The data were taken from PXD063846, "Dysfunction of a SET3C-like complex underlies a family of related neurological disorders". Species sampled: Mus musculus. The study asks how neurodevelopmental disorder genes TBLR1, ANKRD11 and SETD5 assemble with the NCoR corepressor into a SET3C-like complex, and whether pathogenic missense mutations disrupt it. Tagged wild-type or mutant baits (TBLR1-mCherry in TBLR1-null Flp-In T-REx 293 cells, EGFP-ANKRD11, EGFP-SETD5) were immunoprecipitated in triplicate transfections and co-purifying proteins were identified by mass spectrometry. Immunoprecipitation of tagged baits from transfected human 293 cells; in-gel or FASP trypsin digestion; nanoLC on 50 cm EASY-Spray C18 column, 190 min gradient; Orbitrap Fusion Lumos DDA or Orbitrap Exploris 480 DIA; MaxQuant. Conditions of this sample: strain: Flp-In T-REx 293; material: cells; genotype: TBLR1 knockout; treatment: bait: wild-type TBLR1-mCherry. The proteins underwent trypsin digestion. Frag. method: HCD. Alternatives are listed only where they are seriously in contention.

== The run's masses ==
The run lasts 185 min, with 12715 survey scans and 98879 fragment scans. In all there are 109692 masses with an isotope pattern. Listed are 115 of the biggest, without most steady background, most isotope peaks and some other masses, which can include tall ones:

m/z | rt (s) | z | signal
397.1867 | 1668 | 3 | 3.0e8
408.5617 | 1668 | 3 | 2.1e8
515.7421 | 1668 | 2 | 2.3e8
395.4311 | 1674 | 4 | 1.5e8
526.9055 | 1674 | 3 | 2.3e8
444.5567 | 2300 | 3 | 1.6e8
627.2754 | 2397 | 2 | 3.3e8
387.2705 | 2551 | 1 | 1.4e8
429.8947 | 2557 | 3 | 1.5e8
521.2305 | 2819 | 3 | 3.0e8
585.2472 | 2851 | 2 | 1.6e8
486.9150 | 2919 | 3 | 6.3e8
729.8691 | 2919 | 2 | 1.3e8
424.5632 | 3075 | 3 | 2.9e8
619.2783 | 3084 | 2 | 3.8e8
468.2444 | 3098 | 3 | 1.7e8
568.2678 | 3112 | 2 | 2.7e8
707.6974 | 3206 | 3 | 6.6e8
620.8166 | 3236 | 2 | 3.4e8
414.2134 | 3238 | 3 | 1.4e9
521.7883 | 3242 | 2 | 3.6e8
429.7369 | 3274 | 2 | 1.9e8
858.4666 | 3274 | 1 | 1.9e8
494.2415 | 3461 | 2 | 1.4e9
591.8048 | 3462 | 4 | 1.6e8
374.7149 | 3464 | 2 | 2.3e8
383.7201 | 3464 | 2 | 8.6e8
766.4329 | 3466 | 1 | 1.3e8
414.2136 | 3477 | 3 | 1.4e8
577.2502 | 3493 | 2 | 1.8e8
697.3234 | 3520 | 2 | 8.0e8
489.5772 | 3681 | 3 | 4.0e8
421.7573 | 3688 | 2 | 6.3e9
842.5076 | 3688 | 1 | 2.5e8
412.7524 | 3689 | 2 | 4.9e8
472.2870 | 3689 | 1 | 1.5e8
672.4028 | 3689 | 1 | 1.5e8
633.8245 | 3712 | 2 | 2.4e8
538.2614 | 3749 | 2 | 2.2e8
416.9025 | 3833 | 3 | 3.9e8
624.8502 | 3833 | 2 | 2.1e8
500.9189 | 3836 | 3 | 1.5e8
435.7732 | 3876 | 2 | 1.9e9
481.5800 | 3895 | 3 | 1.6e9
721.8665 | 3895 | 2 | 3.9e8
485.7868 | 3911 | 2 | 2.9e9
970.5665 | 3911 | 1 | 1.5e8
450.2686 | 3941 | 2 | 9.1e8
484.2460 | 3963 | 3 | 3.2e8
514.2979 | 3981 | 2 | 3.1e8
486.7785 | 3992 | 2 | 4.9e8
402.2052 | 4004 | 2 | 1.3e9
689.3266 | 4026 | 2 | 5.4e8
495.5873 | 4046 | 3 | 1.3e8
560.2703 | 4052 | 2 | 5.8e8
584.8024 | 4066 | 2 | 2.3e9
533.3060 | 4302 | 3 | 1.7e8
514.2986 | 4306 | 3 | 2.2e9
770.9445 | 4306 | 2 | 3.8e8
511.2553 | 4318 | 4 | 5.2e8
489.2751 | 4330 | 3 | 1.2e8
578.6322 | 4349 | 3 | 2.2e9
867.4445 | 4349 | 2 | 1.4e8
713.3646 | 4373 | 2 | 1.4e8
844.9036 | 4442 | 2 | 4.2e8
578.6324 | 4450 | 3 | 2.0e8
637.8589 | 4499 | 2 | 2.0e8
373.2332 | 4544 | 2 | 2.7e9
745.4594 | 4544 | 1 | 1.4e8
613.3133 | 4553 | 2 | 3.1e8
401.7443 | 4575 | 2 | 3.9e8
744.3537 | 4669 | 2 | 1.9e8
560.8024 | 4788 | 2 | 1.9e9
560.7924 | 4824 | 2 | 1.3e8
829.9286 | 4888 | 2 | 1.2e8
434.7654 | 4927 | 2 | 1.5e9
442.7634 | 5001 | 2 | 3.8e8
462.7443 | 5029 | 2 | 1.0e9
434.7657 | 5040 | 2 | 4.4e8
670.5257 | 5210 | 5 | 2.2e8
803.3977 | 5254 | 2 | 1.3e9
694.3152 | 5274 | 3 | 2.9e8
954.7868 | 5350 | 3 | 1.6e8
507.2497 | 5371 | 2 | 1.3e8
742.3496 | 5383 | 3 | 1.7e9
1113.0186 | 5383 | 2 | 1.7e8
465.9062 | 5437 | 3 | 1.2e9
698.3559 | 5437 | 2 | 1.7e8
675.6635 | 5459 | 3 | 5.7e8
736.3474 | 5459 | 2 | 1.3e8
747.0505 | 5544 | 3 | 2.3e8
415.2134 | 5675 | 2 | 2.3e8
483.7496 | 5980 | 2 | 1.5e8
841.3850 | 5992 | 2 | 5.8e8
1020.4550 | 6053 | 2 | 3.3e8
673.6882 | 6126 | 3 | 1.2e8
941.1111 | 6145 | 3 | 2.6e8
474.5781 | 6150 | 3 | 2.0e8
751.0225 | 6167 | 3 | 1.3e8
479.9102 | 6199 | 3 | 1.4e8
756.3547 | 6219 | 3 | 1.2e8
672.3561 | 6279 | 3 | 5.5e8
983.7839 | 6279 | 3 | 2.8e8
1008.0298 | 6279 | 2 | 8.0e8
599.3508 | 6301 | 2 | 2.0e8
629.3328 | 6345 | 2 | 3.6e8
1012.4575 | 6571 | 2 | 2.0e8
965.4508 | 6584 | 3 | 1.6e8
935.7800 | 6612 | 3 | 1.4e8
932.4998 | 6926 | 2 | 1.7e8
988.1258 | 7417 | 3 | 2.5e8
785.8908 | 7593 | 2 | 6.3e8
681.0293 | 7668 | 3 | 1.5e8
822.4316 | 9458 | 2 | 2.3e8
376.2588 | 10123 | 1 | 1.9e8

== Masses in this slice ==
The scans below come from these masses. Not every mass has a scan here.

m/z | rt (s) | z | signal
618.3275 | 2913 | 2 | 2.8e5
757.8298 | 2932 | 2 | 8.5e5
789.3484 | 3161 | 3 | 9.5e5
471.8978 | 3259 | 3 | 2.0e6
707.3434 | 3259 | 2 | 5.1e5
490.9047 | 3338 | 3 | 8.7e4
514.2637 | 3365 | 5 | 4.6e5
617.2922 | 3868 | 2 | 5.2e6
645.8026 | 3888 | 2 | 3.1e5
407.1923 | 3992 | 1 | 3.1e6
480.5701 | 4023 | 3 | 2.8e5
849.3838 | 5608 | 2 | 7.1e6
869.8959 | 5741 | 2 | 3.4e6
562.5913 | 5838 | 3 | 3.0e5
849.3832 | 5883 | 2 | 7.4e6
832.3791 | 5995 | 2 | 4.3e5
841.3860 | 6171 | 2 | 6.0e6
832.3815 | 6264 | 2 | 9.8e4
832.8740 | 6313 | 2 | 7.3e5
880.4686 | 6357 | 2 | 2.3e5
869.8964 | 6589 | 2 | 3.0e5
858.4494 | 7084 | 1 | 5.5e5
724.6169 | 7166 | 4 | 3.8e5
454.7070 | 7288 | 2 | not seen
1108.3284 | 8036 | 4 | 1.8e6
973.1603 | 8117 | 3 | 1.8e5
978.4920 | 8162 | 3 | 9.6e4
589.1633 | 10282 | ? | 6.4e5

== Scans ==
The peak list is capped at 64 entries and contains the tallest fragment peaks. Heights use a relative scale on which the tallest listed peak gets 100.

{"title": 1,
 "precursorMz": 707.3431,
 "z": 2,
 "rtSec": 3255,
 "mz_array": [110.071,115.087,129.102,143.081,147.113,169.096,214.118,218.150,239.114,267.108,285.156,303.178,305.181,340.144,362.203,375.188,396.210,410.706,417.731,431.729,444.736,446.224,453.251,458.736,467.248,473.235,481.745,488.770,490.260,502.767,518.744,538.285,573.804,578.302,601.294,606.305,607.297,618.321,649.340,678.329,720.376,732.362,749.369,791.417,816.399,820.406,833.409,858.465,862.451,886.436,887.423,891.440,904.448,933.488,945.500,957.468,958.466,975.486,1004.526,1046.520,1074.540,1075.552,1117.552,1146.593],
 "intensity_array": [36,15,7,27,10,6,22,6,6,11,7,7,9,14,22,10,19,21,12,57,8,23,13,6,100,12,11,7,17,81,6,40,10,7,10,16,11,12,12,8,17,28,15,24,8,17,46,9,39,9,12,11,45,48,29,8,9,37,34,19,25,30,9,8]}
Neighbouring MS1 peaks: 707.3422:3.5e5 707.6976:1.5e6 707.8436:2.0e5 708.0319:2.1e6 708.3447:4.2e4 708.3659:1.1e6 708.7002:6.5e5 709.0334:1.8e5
Peaks accounted for:
303.18: y2
858.47: y7
945.50: y8
1074.54: y9
606.31: y10^2+
340.14: b3
110.07: immonium H
1075.55: y9 isotope
ID: AMHESALLEEQR, probability 90%
Further peaks fit a co-eluting peptide: LAQQHAAAAAAAAAATNQQGSAK [z=3] - y1 147.11, y2 218.15, y3 305.18, y4 362.20, y5 490.26, b5 578.30, y6 618.32, b6 649.34, b7 720.38, y7 732.36, b8 791.42, y8 833.41, b9 862.45, y9 904.45, b10 933.49, y10 975.49, b11 1004.53, y11 1046.52, y12 1117.55, b13 1146.59

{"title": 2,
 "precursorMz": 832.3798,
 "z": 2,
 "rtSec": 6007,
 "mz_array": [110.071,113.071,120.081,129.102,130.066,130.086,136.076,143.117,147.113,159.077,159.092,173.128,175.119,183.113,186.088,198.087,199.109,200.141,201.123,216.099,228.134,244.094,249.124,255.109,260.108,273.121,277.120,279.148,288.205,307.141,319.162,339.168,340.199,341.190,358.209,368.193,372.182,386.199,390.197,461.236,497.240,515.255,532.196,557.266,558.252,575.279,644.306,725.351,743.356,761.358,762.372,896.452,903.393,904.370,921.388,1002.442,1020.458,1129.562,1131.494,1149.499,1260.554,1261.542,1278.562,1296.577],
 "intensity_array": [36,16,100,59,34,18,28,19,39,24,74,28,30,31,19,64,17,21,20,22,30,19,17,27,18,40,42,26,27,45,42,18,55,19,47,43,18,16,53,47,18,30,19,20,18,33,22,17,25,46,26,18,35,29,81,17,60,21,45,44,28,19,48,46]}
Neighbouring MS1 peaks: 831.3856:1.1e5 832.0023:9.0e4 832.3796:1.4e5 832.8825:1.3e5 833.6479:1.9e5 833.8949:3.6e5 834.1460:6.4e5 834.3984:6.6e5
Peaks accounted for: nothing assigned
ID: no confident match

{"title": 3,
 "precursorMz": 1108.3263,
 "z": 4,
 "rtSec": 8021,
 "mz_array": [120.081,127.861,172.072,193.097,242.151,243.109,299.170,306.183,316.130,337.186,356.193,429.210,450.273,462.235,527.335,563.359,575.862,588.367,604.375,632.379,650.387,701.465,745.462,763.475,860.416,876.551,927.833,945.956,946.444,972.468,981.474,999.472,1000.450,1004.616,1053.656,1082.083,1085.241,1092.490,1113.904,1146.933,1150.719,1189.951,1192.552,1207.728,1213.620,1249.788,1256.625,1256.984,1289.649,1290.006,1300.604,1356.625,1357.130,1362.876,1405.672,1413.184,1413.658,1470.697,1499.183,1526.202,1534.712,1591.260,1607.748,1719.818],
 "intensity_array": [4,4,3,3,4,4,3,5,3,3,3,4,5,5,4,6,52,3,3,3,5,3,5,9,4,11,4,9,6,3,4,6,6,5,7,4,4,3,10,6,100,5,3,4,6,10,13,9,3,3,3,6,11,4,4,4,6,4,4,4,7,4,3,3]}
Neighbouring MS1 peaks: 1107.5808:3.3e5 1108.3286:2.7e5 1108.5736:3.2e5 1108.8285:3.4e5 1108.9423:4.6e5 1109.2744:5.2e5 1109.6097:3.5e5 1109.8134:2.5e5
Peaks accounted for: nothing assigned
ID: no confident match

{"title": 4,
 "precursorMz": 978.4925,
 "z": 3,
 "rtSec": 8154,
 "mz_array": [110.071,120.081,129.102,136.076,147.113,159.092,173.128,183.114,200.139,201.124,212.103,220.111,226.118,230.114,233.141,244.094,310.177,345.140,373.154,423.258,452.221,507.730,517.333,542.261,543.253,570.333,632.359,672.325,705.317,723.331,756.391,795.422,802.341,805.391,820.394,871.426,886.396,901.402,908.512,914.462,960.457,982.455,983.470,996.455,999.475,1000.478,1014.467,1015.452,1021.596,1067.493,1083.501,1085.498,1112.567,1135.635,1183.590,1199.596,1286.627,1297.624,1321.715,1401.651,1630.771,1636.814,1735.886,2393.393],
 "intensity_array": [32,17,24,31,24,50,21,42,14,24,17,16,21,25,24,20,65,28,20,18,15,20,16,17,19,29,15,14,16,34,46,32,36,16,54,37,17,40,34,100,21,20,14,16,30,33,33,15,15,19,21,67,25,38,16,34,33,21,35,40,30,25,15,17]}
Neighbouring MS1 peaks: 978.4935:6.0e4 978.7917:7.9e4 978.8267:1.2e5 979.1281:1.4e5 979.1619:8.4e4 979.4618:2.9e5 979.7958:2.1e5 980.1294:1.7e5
Peaks accounted for:
147.11: y1
517.33: y4
632.36: y5
795.42: y6
908.51: y7
1021.60: y8
1135.64: y9
1321.72: y10
1636.81: y13
1735.89: y14
723.33: b6
886.40: b7
1014.47: b8
507.73: b8^2+
1085.50: b9
543.25: b9^2+
1297.62: b11
129.10: y1-H2O
705.32: b6-H2O
996.46: b8-H2O
1067.49: b9-H2O
110.07: immonium H
136.08: immonium Y
159.09: immonium W
ID: (+42.01)-VHTVEDYQAIVDAEWNILYDKLEK, probability 55%

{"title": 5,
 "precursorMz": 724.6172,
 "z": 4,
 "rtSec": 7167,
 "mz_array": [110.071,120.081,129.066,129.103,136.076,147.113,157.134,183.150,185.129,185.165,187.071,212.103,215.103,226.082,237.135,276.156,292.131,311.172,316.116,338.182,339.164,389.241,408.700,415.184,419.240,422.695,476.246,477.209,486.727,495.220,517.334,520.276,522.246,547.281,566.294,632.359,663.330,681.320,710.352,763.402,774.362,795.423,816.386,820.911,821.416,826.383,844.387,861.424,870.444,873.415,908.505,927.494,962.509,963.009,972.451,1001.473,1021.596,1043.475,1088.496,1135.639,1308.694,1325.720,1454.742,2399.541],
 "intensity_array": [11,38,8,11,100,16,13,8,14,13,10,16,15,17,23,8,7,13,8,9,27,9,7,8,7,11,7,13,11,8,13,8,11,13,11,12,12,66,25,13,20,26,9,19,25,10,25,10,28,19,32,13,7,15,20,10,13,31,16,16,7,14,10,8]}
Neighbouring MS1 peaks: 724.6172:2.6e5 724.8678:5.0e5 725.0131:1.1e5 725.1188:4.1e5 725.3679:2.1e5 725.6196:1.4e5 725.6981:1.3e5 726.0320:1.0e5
Peaks accounted for:
147.11: y1
276.16: y2
389.24: y3
517.33: y4
632.36: y5
795.42: y6
908.51: y7
1021.60: y8
1135.64: y9
1325.72: y10
1454.74: y11
763.40: y12^2+
820.91: y13^2+
870.44: y14^2+
962.51: y16^2+
237.14: b2
338.18: b3
566.29: b5
681.32: b6
844.39: b7
422.70: b7^2+
972.45: b8
486.73: b8^2+
1043.48: b9
522.25: b9^2+
129.10: y1-H2O
1308.69: y10-NH3
419.24: b4-H2O
826.38: b7-H2O
816.39: a7
157.13: internal-AI-CO
185.13: internal-AI
187.07: internal-DA
215.10: internal-VD
292.13: internal-YQ
316.12: internal-DAE
415.18: internal-VDAE
520.28: internal-LYDK
110.07: immonium H
136.08: immonium Y
821.42: y13^2+ isotope
963.01: y16^2+ isotope
ID: VHTVEDYQAIVDAEW(+3.99)NILYDKLEK, probability 90%

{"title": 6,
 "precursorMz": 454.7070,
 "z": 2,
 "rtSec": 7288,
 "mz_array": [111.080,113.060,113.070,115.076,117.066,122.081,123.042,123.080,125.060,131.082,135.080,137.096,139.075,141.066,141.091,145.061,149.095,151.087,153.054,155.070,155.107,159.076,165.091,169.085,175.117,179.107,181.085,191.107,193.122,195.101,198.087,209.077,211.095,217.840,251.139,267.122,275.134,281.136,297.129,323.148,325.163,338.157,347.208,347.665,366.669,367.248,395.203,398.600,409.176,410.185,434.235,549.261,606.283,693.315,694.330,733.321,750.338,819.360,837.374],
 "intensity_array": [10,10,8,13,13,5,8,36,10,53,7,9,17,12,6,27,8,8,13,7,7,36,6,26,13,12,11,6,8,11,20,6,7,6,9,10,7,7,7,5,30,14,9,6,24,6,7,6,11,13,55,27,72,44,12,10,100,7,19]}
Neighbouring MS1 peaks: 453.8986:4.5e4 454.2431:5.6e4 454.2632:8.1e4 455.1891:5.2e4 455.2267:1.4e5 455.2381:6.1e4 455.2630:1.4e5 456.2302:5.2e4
Peaks accounted for:
175.12: y1
347.21: y3
434.24: y4
549.26: y5
275.13: y5^2+
606.28: y6
693.32: y7
750.34: y8
837.37: y9
159.08: b2
338.16: y7-H2O^2+
366.67: y8-H2O^2+
819.36: y9-H2O
410.19: y9-H2O^2+
141.07: b2-H2O
198.09: b3-H2O
131.08: a2
117.07: internal-SG-CO
145.06: internal-SG
ID: ASGSGDSTAR, probability 99%

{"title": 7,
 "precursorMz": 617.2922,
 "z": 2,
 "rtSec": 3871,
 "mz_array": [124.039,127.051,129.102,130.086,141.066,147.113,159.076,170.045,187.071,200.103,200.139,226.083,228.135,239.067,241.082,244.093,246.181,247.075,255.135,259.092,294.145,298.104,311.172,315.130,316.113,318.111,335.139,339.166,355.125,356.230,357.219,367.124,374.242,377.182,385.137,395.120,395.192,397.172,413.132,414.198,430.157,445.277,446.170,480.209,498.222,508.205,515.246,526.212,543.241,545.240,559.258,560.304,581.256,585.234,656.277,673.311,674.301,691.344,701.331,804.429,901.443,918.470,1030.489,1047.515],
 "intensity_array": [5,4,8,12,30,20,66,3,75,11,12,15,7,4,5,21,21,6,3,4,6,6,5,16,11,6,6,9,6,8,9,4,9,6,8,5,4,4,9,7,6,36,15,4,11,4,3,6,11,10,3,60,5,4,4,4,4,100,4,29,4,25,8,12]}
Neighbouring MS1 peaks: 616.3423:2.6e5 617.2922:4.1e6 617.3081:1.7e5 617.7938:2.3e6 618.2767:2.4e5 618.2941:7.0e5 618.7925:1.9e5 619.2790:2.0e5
Peaks accounted for:
147.11: y1
246.18: y2
374.24: y3
445.28: y4
560.30: y5
691.34: y6
804.43: y7
918.47: y8
1047.52: y9
187.07: b2
316.11: b3
430.16: b4
543.24: b5
129.10: y1-H2O
130.09: y1-NH3
356.23: y3-H2O
901.44: y8-NH3
1030.49: y9-NH3
298.10: b3-H2O
413.13: b4-NH3
526.21: b5-NH3
656.28: b6-H2O
159.08: a2
515.25: a5
200.10: internal-AQ
200.14: internal-NL-CO
226.08: internal-EN-H2O
228.14: internal-NL
241.08: internal-EE-H2O
244.09: internal-EN
247.08: internal-MD
259.09: internal-EE
315.13: internal-DAQ
318.11: internal-MDA
414.20: internal-DAQV
446.17: internal-MDAQ
ID: GEENLMDAQVK, probability 99%

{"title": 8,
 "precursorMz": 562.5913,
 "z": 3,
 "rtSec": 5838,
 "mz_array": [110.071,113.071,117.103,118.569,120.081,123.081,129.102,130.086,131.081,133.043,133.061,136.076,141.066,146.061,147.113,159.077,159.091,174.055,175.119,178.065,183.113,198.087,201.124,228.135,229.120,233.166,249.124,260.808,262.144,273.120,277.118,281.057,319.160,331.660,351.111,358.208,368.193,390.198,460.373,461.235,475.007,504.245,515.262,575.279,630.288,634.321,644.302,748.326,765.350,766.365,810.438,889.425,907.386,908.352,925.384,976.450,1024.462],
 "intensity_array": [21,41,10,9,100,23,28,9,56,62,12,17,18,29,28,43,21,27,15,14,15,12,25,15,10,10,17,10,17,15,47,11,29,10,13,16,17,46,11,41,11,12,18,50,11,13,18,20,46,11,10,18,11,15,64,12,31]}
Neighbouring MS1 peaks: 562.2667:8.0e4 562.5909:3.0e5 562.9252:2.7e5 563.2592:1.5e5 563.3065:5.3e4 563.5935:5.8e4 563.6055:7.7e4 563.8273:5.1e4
Peaks accounted for:
147.11: y1
262.14: y2
319.16: y3
390.20: y4
461.24: y5
575.28: y6
765.35: y7
925.38: y8
1024.46: y9
159.08: b2
273.12: b4
129.10: y1-H2O
130.09: y1-NH3
748.33: y7-NH3
908.35: y8-NH3
141.07: b2-H2O
198.09: b3-H2O
368.19: b5-H2O
515.26: b6-H2O
644.30: b7-H2O
131.08: a2
201.12: internal-EV-CO
228.14: internal-GGI
229.12: internal-EV
249.12: internal-FE-CO
277.12: internal-FE
351.11: internal-C(+57.02)W(+3.99)
120.08: immonium F
133.04: immonium C(cam)
159.09: immonium W
ID: GTGGIFEVC(+57.02)W(+3.99)NAAGDK, probability 90%

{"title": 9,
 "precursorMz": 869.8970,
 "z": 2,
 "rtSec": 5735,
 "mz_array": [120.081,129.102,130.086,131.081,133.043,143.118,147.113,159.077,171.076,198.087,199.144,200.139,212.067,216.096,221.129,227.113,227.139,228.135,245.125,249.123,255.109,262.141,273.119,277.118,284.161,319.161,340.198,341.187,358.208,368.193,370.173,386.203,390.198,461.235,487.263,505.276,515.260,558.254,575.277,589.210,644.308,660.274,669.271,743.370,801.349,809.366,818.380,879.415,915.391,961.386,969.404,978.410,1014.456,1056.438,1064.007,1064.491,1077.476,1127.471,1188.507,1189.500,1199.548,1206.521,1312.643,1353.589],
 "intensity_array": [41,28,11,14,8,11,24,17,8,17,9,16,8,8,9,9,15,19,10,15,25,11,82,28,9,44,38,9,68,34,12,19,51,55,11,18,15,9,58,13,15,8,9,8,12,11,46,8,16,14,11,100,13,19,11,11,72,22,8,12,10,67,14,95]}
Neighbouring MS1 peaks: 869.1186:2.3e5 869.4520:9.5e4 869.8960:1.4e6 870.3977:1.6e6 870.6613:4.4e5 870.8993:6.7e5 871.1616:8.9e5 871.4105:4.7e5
Peaks accounted for: nothing assigned
ID: unknown

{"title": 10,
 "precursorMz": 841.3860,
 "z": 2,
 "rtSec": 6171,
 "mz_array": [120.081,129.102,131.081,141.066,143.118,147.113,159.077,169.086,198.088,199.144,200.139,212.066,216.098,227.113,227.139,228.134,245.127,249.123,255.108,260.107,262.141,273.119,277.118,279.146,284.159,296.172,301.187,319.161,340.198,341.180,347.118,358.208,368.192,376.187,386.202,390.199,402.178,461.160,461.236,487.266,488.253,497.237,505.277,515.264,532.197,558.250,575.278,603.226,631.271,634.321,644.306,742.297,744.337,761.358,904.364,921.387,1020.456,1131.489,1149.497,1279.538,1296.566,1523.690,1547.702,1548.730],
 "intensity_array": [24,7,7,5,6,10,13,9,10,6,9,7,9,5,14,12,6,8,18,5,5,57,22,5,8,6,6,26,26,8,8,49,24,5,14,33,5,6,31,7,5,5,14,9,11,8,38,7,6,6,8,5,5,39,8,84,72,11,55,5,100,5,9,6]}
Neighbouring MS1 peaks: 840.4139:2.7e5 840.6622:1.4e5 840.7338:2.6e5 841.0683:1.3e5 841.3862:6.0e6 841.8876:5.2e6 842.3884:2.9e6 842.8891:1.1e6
Against scan 8, the neutral mass is about 3.99 Da lighter. Recurring here: that scan's b2, b4, y1, y2, y3, y4, y5 and y6. Moved by the same mass: that scan's y7 to 761.36, y8 to 921.39, y9 to 1020.46.
Peaks accounted for:
147.11: y1
262.14: y2
319.16: y3
390.20: y4
461.24: y5
575.28: y6
761.36: y7
921.39: y8
1020.46: y9
1149.50: y10
1296.57: y11
1523.69: y14
159.08: b2
216.10: b3
273.12: b4
386.20: b5
129.10: y1-H2O
558.25: y6-NH3
744.34: y7-NH3
904.36: y8-NH3
1131.49: y10-H2O
1279.54: y11-NH3
141.07: b2-H2O
198.09: b3-H2O
255.11: b4-H2O
368.19: b5-H2O
515.26: b6-H2O
644.31: b7-H2O
131.08: a2
358.21: a5
228.13: internal-GGI
249.12: internal-FE-CO
260.11: internal-VC(+57.02)
277.12: internal-FE
347.12: internal-C(+57.02)W
376.19: internal-FEV
461.16: internal-C(+57.02)WN
532.20: internal-C(+57.02)WNA
120.08: immonium F
ID: GTGGIFEVC(+57.02)WNAAGDK, probability 99%

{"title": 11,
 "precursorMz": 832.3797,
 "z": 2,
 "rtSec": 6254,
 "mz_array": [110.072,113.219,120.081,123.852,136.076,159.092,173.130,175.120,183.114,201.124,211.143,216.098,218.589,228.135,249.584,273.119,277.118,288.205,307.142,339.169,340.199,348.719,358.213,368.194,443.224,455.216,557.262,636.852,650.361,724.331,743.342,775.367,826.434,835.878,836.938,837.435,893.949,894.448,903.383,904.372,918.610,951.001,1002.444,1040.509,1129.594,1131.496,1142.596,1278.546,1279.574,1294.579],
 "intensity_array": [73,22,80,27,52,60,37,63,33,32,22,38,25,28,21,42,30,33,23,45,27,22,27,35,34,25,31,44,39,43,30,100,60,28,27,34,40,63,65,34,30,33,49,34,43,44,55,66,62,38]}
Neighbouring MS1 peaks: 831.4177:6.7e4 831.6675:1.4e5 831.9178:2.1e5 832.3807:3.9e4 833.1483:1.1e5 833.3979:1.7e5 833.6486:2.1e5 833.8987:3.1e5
Compared with scan 10, the neutral mass is about 18.01 Da lighter. Recurring here: that scan's b3 and b4. Shifted by that mass: scan 10's y5 to 443.22, y6 to 557.26, y7 to 743.34, y8 to 903.38, y9 to 1002.44.
Peaks accounted for:
443.22: y5
557.26: y6
743.34: y7
903.38: y8
1002.44: y9
1131.50: y10
1278.55: y11
216.10: b3
273.12: b4
368.19: b5-H2O
228.14: internal-GGI
120.08: immonium F
159.09: immonium W
ID: GTGGIFEVC(+57.02)WNAAGD(-18.01)K, probability 85%

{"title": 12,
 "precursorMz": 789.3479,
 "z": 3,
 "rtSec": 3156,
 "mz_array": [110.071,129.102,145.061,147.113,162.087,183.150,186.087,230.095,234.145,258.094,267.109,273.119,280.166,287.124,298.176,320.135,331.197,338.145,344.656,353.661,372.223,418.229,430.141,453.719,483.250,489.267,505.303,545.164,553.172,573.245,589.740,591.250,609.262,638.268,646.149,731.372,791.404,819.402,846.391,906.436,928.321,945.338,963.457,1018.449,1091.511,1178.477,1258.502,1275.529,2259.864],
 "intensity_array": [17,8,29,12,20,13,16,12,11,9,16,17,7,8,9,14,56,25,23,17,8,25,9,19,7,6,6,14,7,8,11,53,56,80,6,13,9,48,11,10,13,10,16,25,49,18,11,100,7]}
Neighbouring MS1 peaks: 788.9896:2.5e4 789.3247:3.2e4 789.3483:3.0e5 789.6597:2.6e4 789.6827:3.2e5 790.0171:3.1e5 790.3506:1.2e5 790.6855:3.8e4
Peaks accounted for:
147.11: y1
234.15: y2
331.20: y3
418.23: y4
489.27: y5
731.37: y7
846.39: y8
1018.45: y10
1178.48: y11
589.74: y11^2+
1275.53: y12
638.27: y12^2+
267.11: b2
338.15: b3
609.26: b6
353.66: b7^2+
819.40: b8
906.44: b9
453.72: b9^2+
963.46: b10
1091.51: b11
129.10: y1-H2O
1258.50: y12-NH3
320.14: b3-H2O
591.25: b6-H2O
344.66: b7-H2O^2+
791.40: a8
145.06: internal-SG
186.09: internal-GQ
273.12: internal-SGQ
280.17: internal-SPL-H2O
298.18: internal-SPL
430.14: internal-PC(+57.02)GD
545.16: internal-PC(+57.02)GDD
110.07: immonium H
ID: HEAPSSPLSGQPC(+57.02)GDDQNASPSK, probability 50% / HEAPSSPISGQPC(+57.02)GDDQNASPSK, probability 50%
I/L variants: identical fragment masses.

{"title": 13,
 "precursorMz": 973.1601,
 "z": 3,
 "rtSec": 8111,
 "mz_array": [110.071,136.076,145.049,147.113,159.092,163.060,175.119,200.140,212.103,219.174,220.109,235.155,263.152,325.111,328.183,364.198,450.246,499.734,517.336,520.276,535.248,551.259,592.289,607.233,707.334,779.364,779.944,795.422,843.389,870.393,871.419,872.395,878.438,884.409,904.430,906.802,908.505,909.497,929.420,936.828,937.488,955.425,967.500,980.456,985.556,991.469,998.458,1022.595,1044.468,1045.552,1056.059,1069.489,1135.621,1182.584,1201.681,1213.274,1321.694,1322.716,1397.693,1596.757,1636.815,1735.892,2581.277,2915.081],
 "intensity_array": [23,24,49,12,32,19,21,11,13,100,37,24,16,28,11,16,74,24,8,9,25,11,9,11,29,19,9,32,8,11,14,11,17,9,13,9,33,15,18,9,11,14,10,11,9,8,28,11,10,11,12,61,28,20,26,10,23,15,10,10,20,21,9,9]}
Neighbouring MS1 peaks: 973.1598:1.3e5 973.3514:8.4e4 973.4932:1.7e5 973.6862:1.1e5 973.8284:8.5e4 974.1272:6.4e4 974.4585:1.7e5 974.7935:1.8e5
Compared with scan 5, the neutral mass is about 22.02 Da heavier. Shared peaks include that scan's y1, y4, y6, y7 and y9.
Peaks accounted for:
147.11: y1
517.34: y4
795.42: y6
908.51: y7
1135.62: y9
1321.69: y10
1636.82: y13
1735.89: y14
263.15: b2
364.20: b3
707.33: b6
870.39: b7
998.46: b8
499.73: b8^2+
1069.49: b9
535.25: b9^2+
1182.58: b10
1596.76: b14
980.46: b8-H2O
235.16: a2
967.50: precursor-NH3^3+
520.28: internal-LYDK
110.07: immonium H
136.08: immonium Y
159.09: immonium W
ID: (+26.02)-VHTVEDYQAIVDAEWNILYDKLEK, probability 80%

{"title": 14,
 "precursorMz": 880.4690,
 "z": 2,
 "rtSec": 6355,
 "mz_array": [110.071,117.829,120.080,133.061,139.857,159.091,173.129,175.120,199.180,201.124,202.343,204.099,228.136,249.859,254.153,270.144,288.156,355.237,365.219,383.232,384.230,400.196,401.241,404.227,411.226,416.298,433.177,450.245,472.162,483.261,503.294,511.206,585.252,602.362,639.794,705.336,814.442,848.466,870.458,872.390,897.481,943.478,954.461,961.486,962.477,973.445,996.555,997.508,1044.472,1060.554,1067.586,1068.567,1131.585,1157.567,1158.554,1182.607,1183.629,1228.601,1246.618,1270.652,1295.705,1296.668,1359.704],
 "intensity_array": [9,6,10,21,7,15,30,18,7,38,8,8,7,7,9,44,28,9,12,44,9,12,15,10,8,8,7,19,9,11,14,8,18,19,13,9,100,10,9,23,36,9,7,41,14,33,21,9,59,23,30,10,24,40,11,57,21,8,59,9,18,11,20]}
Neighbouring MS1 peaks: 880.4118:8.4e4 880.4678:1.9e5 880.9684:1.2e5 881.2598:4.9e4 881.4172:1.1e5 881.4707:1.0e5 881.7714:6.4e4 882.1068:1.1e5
Peaks accounted for:
175.12: y1
404.23: y3
503.29: y4
602.36: y5
814.44: y7
961.49: y8
1060.55: y9
1131.59: y10
1246.62: y11
1359.70: y12
201.12: b2
288.16: b3
401.24: b4
897.48: y8-CH4SO
943.48: y8-H2O
996.56: y9-CH4SO
1067.59: y10-CH4SO
1182.61: y11-CH4SO
1228.60: y11-H2O
1295.71: y12-CH4SO
270.14: b3-H2O
383.23: b4-H2O
173.13: a2
848.47: precursor-CH4SO^2+
228.14: internal-VQ
411.23: internal-PDVV
433.18: internal-DAVM(+15.99)
ID: SLSLIDAVM(+15.99)PDVVQTR, probability 99%

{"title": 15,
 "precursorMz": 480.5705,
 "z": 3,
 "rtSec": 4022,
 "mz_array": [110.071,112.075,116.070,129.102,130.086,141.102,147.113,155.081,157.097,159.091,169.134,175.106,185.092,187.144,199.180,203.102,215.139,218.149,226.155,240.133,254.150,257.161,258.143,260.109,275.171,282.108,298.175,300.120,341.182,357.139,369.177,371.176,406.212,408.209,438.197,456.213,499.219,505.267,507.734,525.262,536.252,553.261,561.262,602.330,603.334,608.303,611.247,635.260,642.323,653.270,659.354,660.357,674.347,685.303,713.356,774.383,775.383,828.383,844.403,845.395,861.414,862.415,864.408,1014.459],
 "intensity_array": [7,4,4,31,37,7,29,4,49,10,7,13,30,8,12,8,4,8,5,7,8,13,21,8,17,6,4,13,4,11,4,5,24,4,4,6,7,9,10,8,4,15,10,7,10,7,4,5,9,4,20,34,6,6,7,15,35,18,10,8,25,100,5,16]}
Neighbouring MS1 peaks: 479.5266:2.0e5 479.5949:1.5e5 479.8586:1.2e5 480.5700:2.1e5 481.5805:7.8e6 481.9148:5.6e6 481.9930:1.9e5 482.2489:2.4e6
Peaks accounted for: nothing assigned
ID: no confident match

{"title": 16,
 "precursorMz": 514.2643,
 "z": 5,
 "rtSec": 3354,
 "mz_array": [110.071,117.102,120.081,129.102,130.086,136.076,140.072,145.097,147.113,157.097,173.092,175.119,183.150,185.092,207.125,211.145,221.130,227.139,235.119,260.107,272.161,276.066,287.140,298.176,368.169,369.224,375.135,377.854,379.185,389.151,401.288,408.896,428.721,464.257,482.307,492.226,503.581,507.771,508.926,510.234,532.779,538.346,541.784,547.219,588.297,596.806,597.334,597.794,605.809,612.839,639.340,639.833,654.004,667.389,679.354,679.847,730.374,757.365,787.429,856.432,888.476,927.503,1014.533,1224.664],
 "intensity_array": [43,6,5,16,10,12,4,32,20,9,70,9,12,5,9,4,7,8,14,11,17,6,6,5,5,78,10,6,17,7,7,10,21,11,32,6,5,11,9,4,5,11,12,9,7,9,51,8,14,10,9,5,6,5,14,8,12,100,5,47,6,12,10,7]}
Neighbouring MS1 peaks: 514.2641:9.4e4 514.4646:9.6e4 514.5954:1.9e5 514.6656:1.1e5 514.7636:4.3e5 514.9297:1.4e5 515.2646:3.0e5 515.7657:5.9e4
Peaks accounted for:
175.12: y1
401.29: y3
538.35: y4
667.39: y5
927.50: y7
464.26: y7^2+
1014.53: y8
507.77: y8^2+
1224.66: y10
612.84: y10^2+
408.90: y10^3+
185.09: b2
510.23: b5
492.23: b5-H2O
157.10: a2
110.07: immonium H
136.08: immonium Y
ID: SPHSTVPEHHPHPISPYEHLLR, probability 90%
Further peaks fit a co-eluting peptide: TAVC(+57.02)DIPPR [z=2] - b2 173.09, b3 272.16, y3 369.22, y4 482.31, b5 547.22, y5 597.33, y6 757.37, y7 856.43

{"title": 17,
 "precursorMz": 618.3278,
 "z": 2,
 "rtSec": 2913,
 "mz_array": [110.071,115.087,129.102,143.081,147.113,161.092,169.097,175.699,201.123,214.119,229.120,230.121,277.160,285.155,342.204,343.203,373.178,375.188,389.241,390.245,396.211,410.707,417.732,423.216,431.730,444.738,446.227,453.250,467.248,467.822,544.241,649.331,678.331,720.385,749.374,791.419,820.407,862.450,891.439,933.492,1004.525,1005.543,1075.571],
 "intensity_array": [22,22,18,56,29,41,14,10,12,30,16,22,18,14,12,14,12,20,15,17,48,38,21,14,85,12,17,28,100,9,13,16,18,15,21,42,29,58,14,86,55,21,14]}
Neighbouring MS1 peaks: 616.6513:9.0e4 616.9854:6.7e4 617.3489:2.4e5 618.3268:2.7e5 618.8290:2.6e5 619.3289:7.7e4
Peaks accounted for:
161.09: y2
649.33: b6
720.39: b7
791.42: b8
396.21: b8^2+
862.45: b9
431.73: b9^2+
933.49: b10
467.25: b10^2+
1004.53: b11
1075.57: b12
143.08: y2-H2O
214.12: y3-H2O
285.16: y4-H2O
423.22: b9-NH3^2+
110.07: immonium H
ID: LAQQHAAAAAAAAA, probability 99%

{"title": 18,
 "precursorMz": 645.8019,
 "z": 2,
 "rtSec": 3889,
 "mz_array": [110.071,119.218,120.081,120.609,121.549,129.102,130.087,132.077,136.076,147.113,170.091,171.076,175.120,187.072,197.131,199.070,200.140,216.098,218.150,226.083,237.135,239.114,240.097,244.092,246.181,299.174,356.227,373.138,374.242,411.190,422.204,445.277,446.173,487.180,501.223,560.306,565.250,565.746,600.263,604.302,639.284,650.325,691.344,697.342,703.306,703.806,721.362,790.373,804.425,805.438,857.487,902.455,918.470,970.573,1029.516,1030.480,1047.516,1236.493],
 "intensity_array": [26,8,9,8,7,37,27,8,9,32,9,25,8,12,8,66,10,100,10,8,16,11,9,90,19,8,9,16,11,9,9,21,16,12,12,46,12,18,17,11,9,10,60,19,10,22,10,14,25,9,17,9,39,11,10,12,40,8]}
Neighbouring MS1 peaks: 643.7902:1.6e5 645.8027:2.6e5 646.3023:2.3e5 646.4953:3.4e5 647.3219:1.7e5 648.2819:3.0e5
Relative to scan 7, this peptide measures about 57.02 Da heavier. Shared peaks include that scan's y2, y3, y4, y5, y6, y7, y8 and y9. Shifted by that mass: that scan's b2 to 244.09, b3 to 373.14, b4 to 487.18, b5 to 600.26.
Peaks accounted for:
147.11: y1
246.18: y2
374.24: y3
445.28: y4
560.31: y5
691.34: y6
804.43: y7
918.47: y8
1047.52: y9
244.09: b2
373.14: b3
487.18: b4
600.26: b5
129.10: y1-H2O
130.09: y1-NH3
356.23: y3-H2O
1029.52: y9-H2O
1030.48: y9-NH3
226.08: b2-H2O
216.10: a2
187.07: internal-DA
299.17: internal-AQV
446.17: internal-MDAQ
ID: (+57.02)-GEENLMDAQVK, probability 65% / GE(+57.02)ENLMDAQVK, probability 5%
The fragments leave the site open.

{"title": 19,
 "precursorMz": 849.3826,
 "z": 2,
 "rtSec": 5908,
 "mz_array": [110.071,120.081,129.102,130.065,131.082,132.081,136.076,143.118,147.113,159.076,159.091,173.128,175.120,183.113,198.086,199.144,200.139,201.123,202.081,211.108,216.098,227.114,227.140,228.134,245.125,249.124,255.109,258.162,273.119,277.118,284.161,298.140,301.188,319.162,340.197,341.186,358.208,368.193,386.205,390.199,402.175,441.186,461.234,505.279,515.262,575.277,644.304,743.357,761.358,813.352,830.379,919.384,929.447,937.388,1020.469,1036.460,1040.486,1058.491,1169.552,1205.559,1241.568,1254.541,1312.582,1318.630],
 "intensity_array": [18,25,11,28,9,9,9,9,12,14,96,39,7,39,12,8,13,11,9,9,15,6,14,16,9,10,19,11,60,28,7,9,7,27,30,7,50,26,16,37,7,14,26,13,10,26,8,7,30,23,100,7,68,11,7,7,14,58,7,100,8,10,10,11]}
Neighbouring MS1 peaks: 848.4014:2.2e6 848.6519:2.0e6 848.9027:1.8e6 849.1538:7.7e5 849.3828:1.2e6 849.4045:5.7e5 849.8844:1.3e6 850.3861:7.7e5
Against scan 10, the neutral mass is about 15.99 Da heavier. Recurring here: that scan's b3, b4, b5, y1, y3, y4, y5 and y6. Moved by the same mass: scan 10's y8 to 937.39, y9 to 1036.46, y11 to 1312.58.
Peaks accounted for:
147.11: y1
319.16: y3
390.20: y4
461.23: y5
575.28: y6
937.39: y8
1036.46: y9
1312.58: y11
159.08: b2
216.10: b3
273.12: b4
386.21: b5
129.10: y1-H2O
919.38: y8-H2O
198.09: b3-H2O
255.11: b4-H2O
368.19: b5-H2O
515.26: b6-H2O
644.30: b7-H2O
131.08: a2
245.13: a4
358.21: a5
228.13: internal-GGI
120.08: immonium F
159.09: immonium W
ID: GTGGIFEVC(+57.02)W(+15.99)NAAGDK, probability 70%

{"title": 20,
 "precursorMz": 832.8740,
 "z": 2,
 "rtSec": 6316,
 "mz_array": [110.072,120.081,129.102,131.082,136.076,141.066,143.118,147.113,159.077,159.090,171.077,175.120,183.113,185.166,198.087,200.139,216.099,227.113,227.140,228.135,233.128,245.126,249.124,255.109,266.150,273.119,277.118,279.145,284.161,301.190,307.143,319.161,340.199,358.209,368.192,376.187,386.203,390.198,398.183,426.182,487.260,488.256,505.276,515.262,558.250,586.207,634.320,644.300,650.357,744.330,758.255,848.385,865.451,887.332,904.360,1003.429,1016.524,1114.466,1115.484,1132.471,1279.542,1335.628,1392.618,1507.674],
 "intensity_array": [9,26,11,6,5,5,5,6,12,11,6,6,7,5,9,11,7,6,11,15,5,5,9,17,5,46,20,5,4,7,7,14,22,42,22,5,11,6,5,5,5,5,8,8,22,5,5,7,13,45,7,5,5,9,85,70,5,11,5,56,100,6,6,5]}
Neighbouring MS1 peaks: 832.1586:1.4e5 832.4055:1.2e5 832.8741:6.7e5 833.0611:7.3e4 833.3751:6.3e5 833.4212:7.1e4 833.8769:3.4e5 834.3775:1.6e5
Compared with scan 10, the neutral mass is about 17.02 Da lighter. Recurring here: scan 10's b2, b3, b4, b5, y1, y3 and y4. Shifted by that mass: scan 10's y6 to 558.25, y7 to 744.33, y8 to 904.36, y9 to 1003.43, y10 to 1132.47.
Peaks accounted for:
147.11: y1
319.16: y3
390.20: y4
558.25: y6
744.33: y7
904.36: y8
1003.43: y9
1132.47: y10
1279.54: y11
1392.62: y12
159.08: b2
216.10: b3
273.12: b4
386.20: b5
129.10: y1-H2O
887.33: y8-NH3
1114.47: y10-H2O
141.07: b2-H2O
198.09: b3-H2O
255.11: b4-H2O
368.19: b5-H2O
515.26: b6-H2O
644.30: b7-H2O
131.08: a2
245.13: a4
358.21: a5
228.14: internal-GGI
249.12: internal-FE-CO
277.12: internal-FE
376.19: internal-FEV
120.08: immonium F
159.09: immonium W
ID: GTGGIFEVC(+57.02)WN(-17.03)AAGDK, probability 75%

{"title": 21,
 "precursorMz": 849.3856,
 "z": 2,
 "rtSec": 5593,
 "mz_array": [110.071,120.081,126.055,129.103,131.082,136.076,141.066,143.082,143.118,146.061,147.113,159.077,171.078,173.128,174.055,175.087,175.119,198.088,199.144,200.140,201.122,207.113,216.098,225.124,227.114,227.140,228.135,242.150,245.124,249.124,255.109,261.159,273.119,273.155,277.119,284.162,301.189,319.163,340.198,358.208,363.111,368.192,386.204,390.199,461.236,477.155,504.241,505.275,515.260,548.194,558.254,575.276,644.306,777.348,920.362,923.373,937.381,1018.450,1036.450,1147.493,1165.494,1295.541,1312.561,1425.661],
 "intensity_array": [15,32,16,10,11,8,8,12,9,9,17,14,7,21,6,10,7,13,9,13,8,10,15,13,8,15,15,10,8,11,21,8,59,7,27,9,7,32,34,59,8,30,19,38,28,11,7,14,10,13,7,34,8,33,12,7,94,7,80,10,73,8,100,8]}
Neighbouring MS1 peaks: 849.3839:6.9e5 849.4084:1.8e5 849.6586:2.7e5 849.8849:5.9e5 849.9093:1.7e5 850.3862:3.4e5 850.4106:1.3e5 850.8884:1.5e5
Against scan 10, this peptide measures about 16.00 Da heavier. Recurring here: scan 10's b3, b4, b5, y1, y3, y4, y5 and y6. Shifted by that mass: that scan's y7 to 777.35, y8 to 937.38, y9 to 1036.45, y10 to 1165.49, y11 to 1312.56.
Peaks accounted for:
147.11: y1
319.16: y3
390.20: y4
461.24: y5
575.28: y6
777.35: y7
937.38: y8
1036.45: y9
1165.49: y10
1312.56: y11
1425.66: y12
159.08: b2
216.10: b3
273.12: b4
386.20: b5
129.10: y1-H2O
558.25: y6-NH3
920.36: y8-NH3
1018.45: y9-H2O
1147.49: y10-H2O
1295.54: y11-NH3
141.07: b2-H2O
198.09: b3-H2O
255.11: b4-H2O
368.19: b5-H2O
515.26: b6-H2O
644.31: b7-H2O
131.08: a2
245.12: a4
358.21: a5
143.08: internal-AA
228.14: internal-GGI
249.12: internal-FE-CO
261.16: internal-IF
277.12: internal-FE
363.11: internal-C(+57.02)W(+15.99)
477.16: internal-C(+57.02)W(+15.99)N
548.19: internal-C(+57.02)W(+15.99)NA
120.08: immonium F
ID: GTGGIFEVC(+57.02)W(+15.99)NAAGDK, probability 90%

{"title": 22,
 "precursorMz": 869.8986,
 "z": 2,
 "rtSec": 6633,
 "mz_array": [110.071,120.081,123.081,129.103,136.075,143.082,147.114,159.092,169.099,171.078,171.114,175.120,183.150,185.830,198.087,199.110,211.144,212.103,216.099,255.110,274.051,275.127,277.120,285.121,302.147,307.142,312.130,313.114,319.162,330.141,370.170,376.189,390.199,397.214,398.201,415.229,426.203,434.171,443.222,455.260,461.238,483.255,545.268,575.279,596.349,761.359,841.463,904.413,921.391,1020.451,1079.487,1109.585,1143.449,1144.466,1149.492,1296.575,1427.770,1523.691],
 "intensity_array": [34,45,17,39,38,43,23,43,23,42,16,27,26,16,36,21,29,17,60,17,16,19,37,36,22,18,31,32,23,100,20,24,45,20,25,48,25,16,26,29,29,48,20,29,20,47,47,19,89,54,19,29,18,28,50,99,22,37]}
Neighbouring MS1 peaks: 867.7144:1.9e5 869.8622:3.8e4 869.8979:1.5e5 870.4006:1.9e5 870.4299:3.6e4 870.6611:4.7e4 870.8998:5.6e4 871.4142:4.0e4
Compared with scan 10, this peptide measures about 57.03 Da heavier. Recurring here: scan 10's y5, y6, y7, y8, y9, y10, y11 and y14. Moved by the same mass: that scan's b2 to 216.10, b4 to 330.14, b5 to 443.22.
Peaks accounted for:
147.11: y1
319.16: y3
390.20: y4
461.24: y5
575.28: y6
761.36: y7
921.39: y8
1020.45: y9
1149.49: y10
1296.58: y11
1523.69: y14
216.10: b2
330.14: b4
443.22: b5
129.10: y1-H2O
198.09: b2-H2O
255.11: b3-H2O
312.13: b4-H2O
302.15: a4
415.23: a5
143.08: internal-AA
171.11: internal-GI
277.12: internal-FE
376.19: internal-FEV
120.08: immonium F
159.09: immonium W
ID: (+57.02)-GTGGIFEVC(+57.02)WNAAGDK, probability 65%

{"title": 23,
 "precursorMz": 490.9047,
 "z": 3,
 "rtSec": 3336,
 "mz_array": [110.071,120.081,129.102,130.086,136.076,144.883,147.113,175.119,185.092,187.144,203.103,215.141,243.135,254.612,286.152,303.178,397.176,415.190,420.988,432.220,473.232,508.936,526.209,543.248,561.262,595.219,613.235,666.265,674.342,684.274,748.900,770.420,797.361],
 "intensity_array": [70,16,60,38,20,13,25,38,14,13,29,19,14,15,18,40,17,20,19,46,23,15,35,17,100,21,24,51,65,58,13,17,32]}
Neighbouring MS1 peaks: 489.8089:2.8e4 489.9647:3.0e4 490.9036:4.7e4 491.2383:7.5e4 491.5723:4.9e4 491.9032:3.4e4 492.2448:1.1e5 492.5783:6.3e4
Peaks accounted for:
175.12: y1
303.18: y2
432.22: y3
561.26: y4
674.34: y5
526.21: b4
613.24: b5
684.27: b6
797.36: b7
286.15: y2-NH3
415.19: y3-NH3
543.25: y4-H2O
666.27: b6-H2O
215.14: internal-LE-CO
243.14: internal-LE
110.07: immonium H
ID: (+57.02)-AMHESALLEEQR, probability 70%

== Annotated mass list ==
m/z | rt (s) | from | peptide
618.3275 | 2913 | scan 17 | LAQQHAAAAAAAAA
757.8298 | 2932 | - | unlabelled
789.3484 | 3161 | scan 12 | HEAPSSPLSGQPC(+57.02)GDDQNASPSK (I or L uncertain)
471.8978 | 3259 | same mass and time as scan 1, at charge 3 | AMHESALLEEQR
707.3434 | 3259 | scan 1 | AMHESALLEEQR
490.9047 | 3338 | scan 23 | (+57.02)-AMHESALLEEQR (uncertain)
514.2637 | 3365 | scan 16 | SPHSTVPEHHPHPISPYEHLLR
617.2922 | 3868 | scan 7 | GEENLMDAQVK
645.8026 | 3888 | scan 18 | (+57.02)-GEENLMDAQVK (uncertain)
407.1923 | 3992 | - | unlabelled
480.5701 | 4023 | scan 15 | unlabelled
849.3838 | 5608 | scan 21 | GTGGIFEVC(+57.02)W(+15.99)NAAGDK
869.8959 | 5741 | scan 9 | unlabelled
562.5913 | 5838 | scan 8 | GTGGIFEVC(+57.02)W(+3.99)NAAGDK
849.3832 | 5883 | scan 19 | GTGGIFEVC(+57.02)W(+15.99)NAAGDK (uncertain)
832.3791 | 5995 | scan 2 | unlabelled
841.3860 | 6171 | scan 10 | GTGGIFEVC(+57.02)WNAAGDK
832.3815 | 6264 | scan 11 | GTGGIFEVC(+57.02)WNAAGD(-18.01)K
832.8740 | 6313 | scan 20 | GTGGIFEVC(+57.02)WN(-17.03)AAGDK (uncertain)
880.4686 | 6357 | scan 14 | SLSLIDAVM(+15.99)PDVVQTR
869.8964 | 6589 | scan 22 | (+57.02)-GTGGIFEVC(+57.02)WNAAGDK (uncertain)
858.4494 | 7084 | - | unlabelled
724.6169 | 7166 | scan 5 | VHTVEDYQAIVDAEW(+3.99)NILYDKLEK
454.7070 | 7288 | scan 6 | ASGSGDSTAR
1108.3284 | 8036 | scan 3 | unlabelled
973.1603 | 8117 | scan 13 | (+26.02)-VHTVEDYQAIVDAEWNILYDKLEK (uncertain)
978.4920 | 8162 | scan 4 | (+42.01)-VHTVEDYQAIVDAEWNILYDKLEK (uncertain)
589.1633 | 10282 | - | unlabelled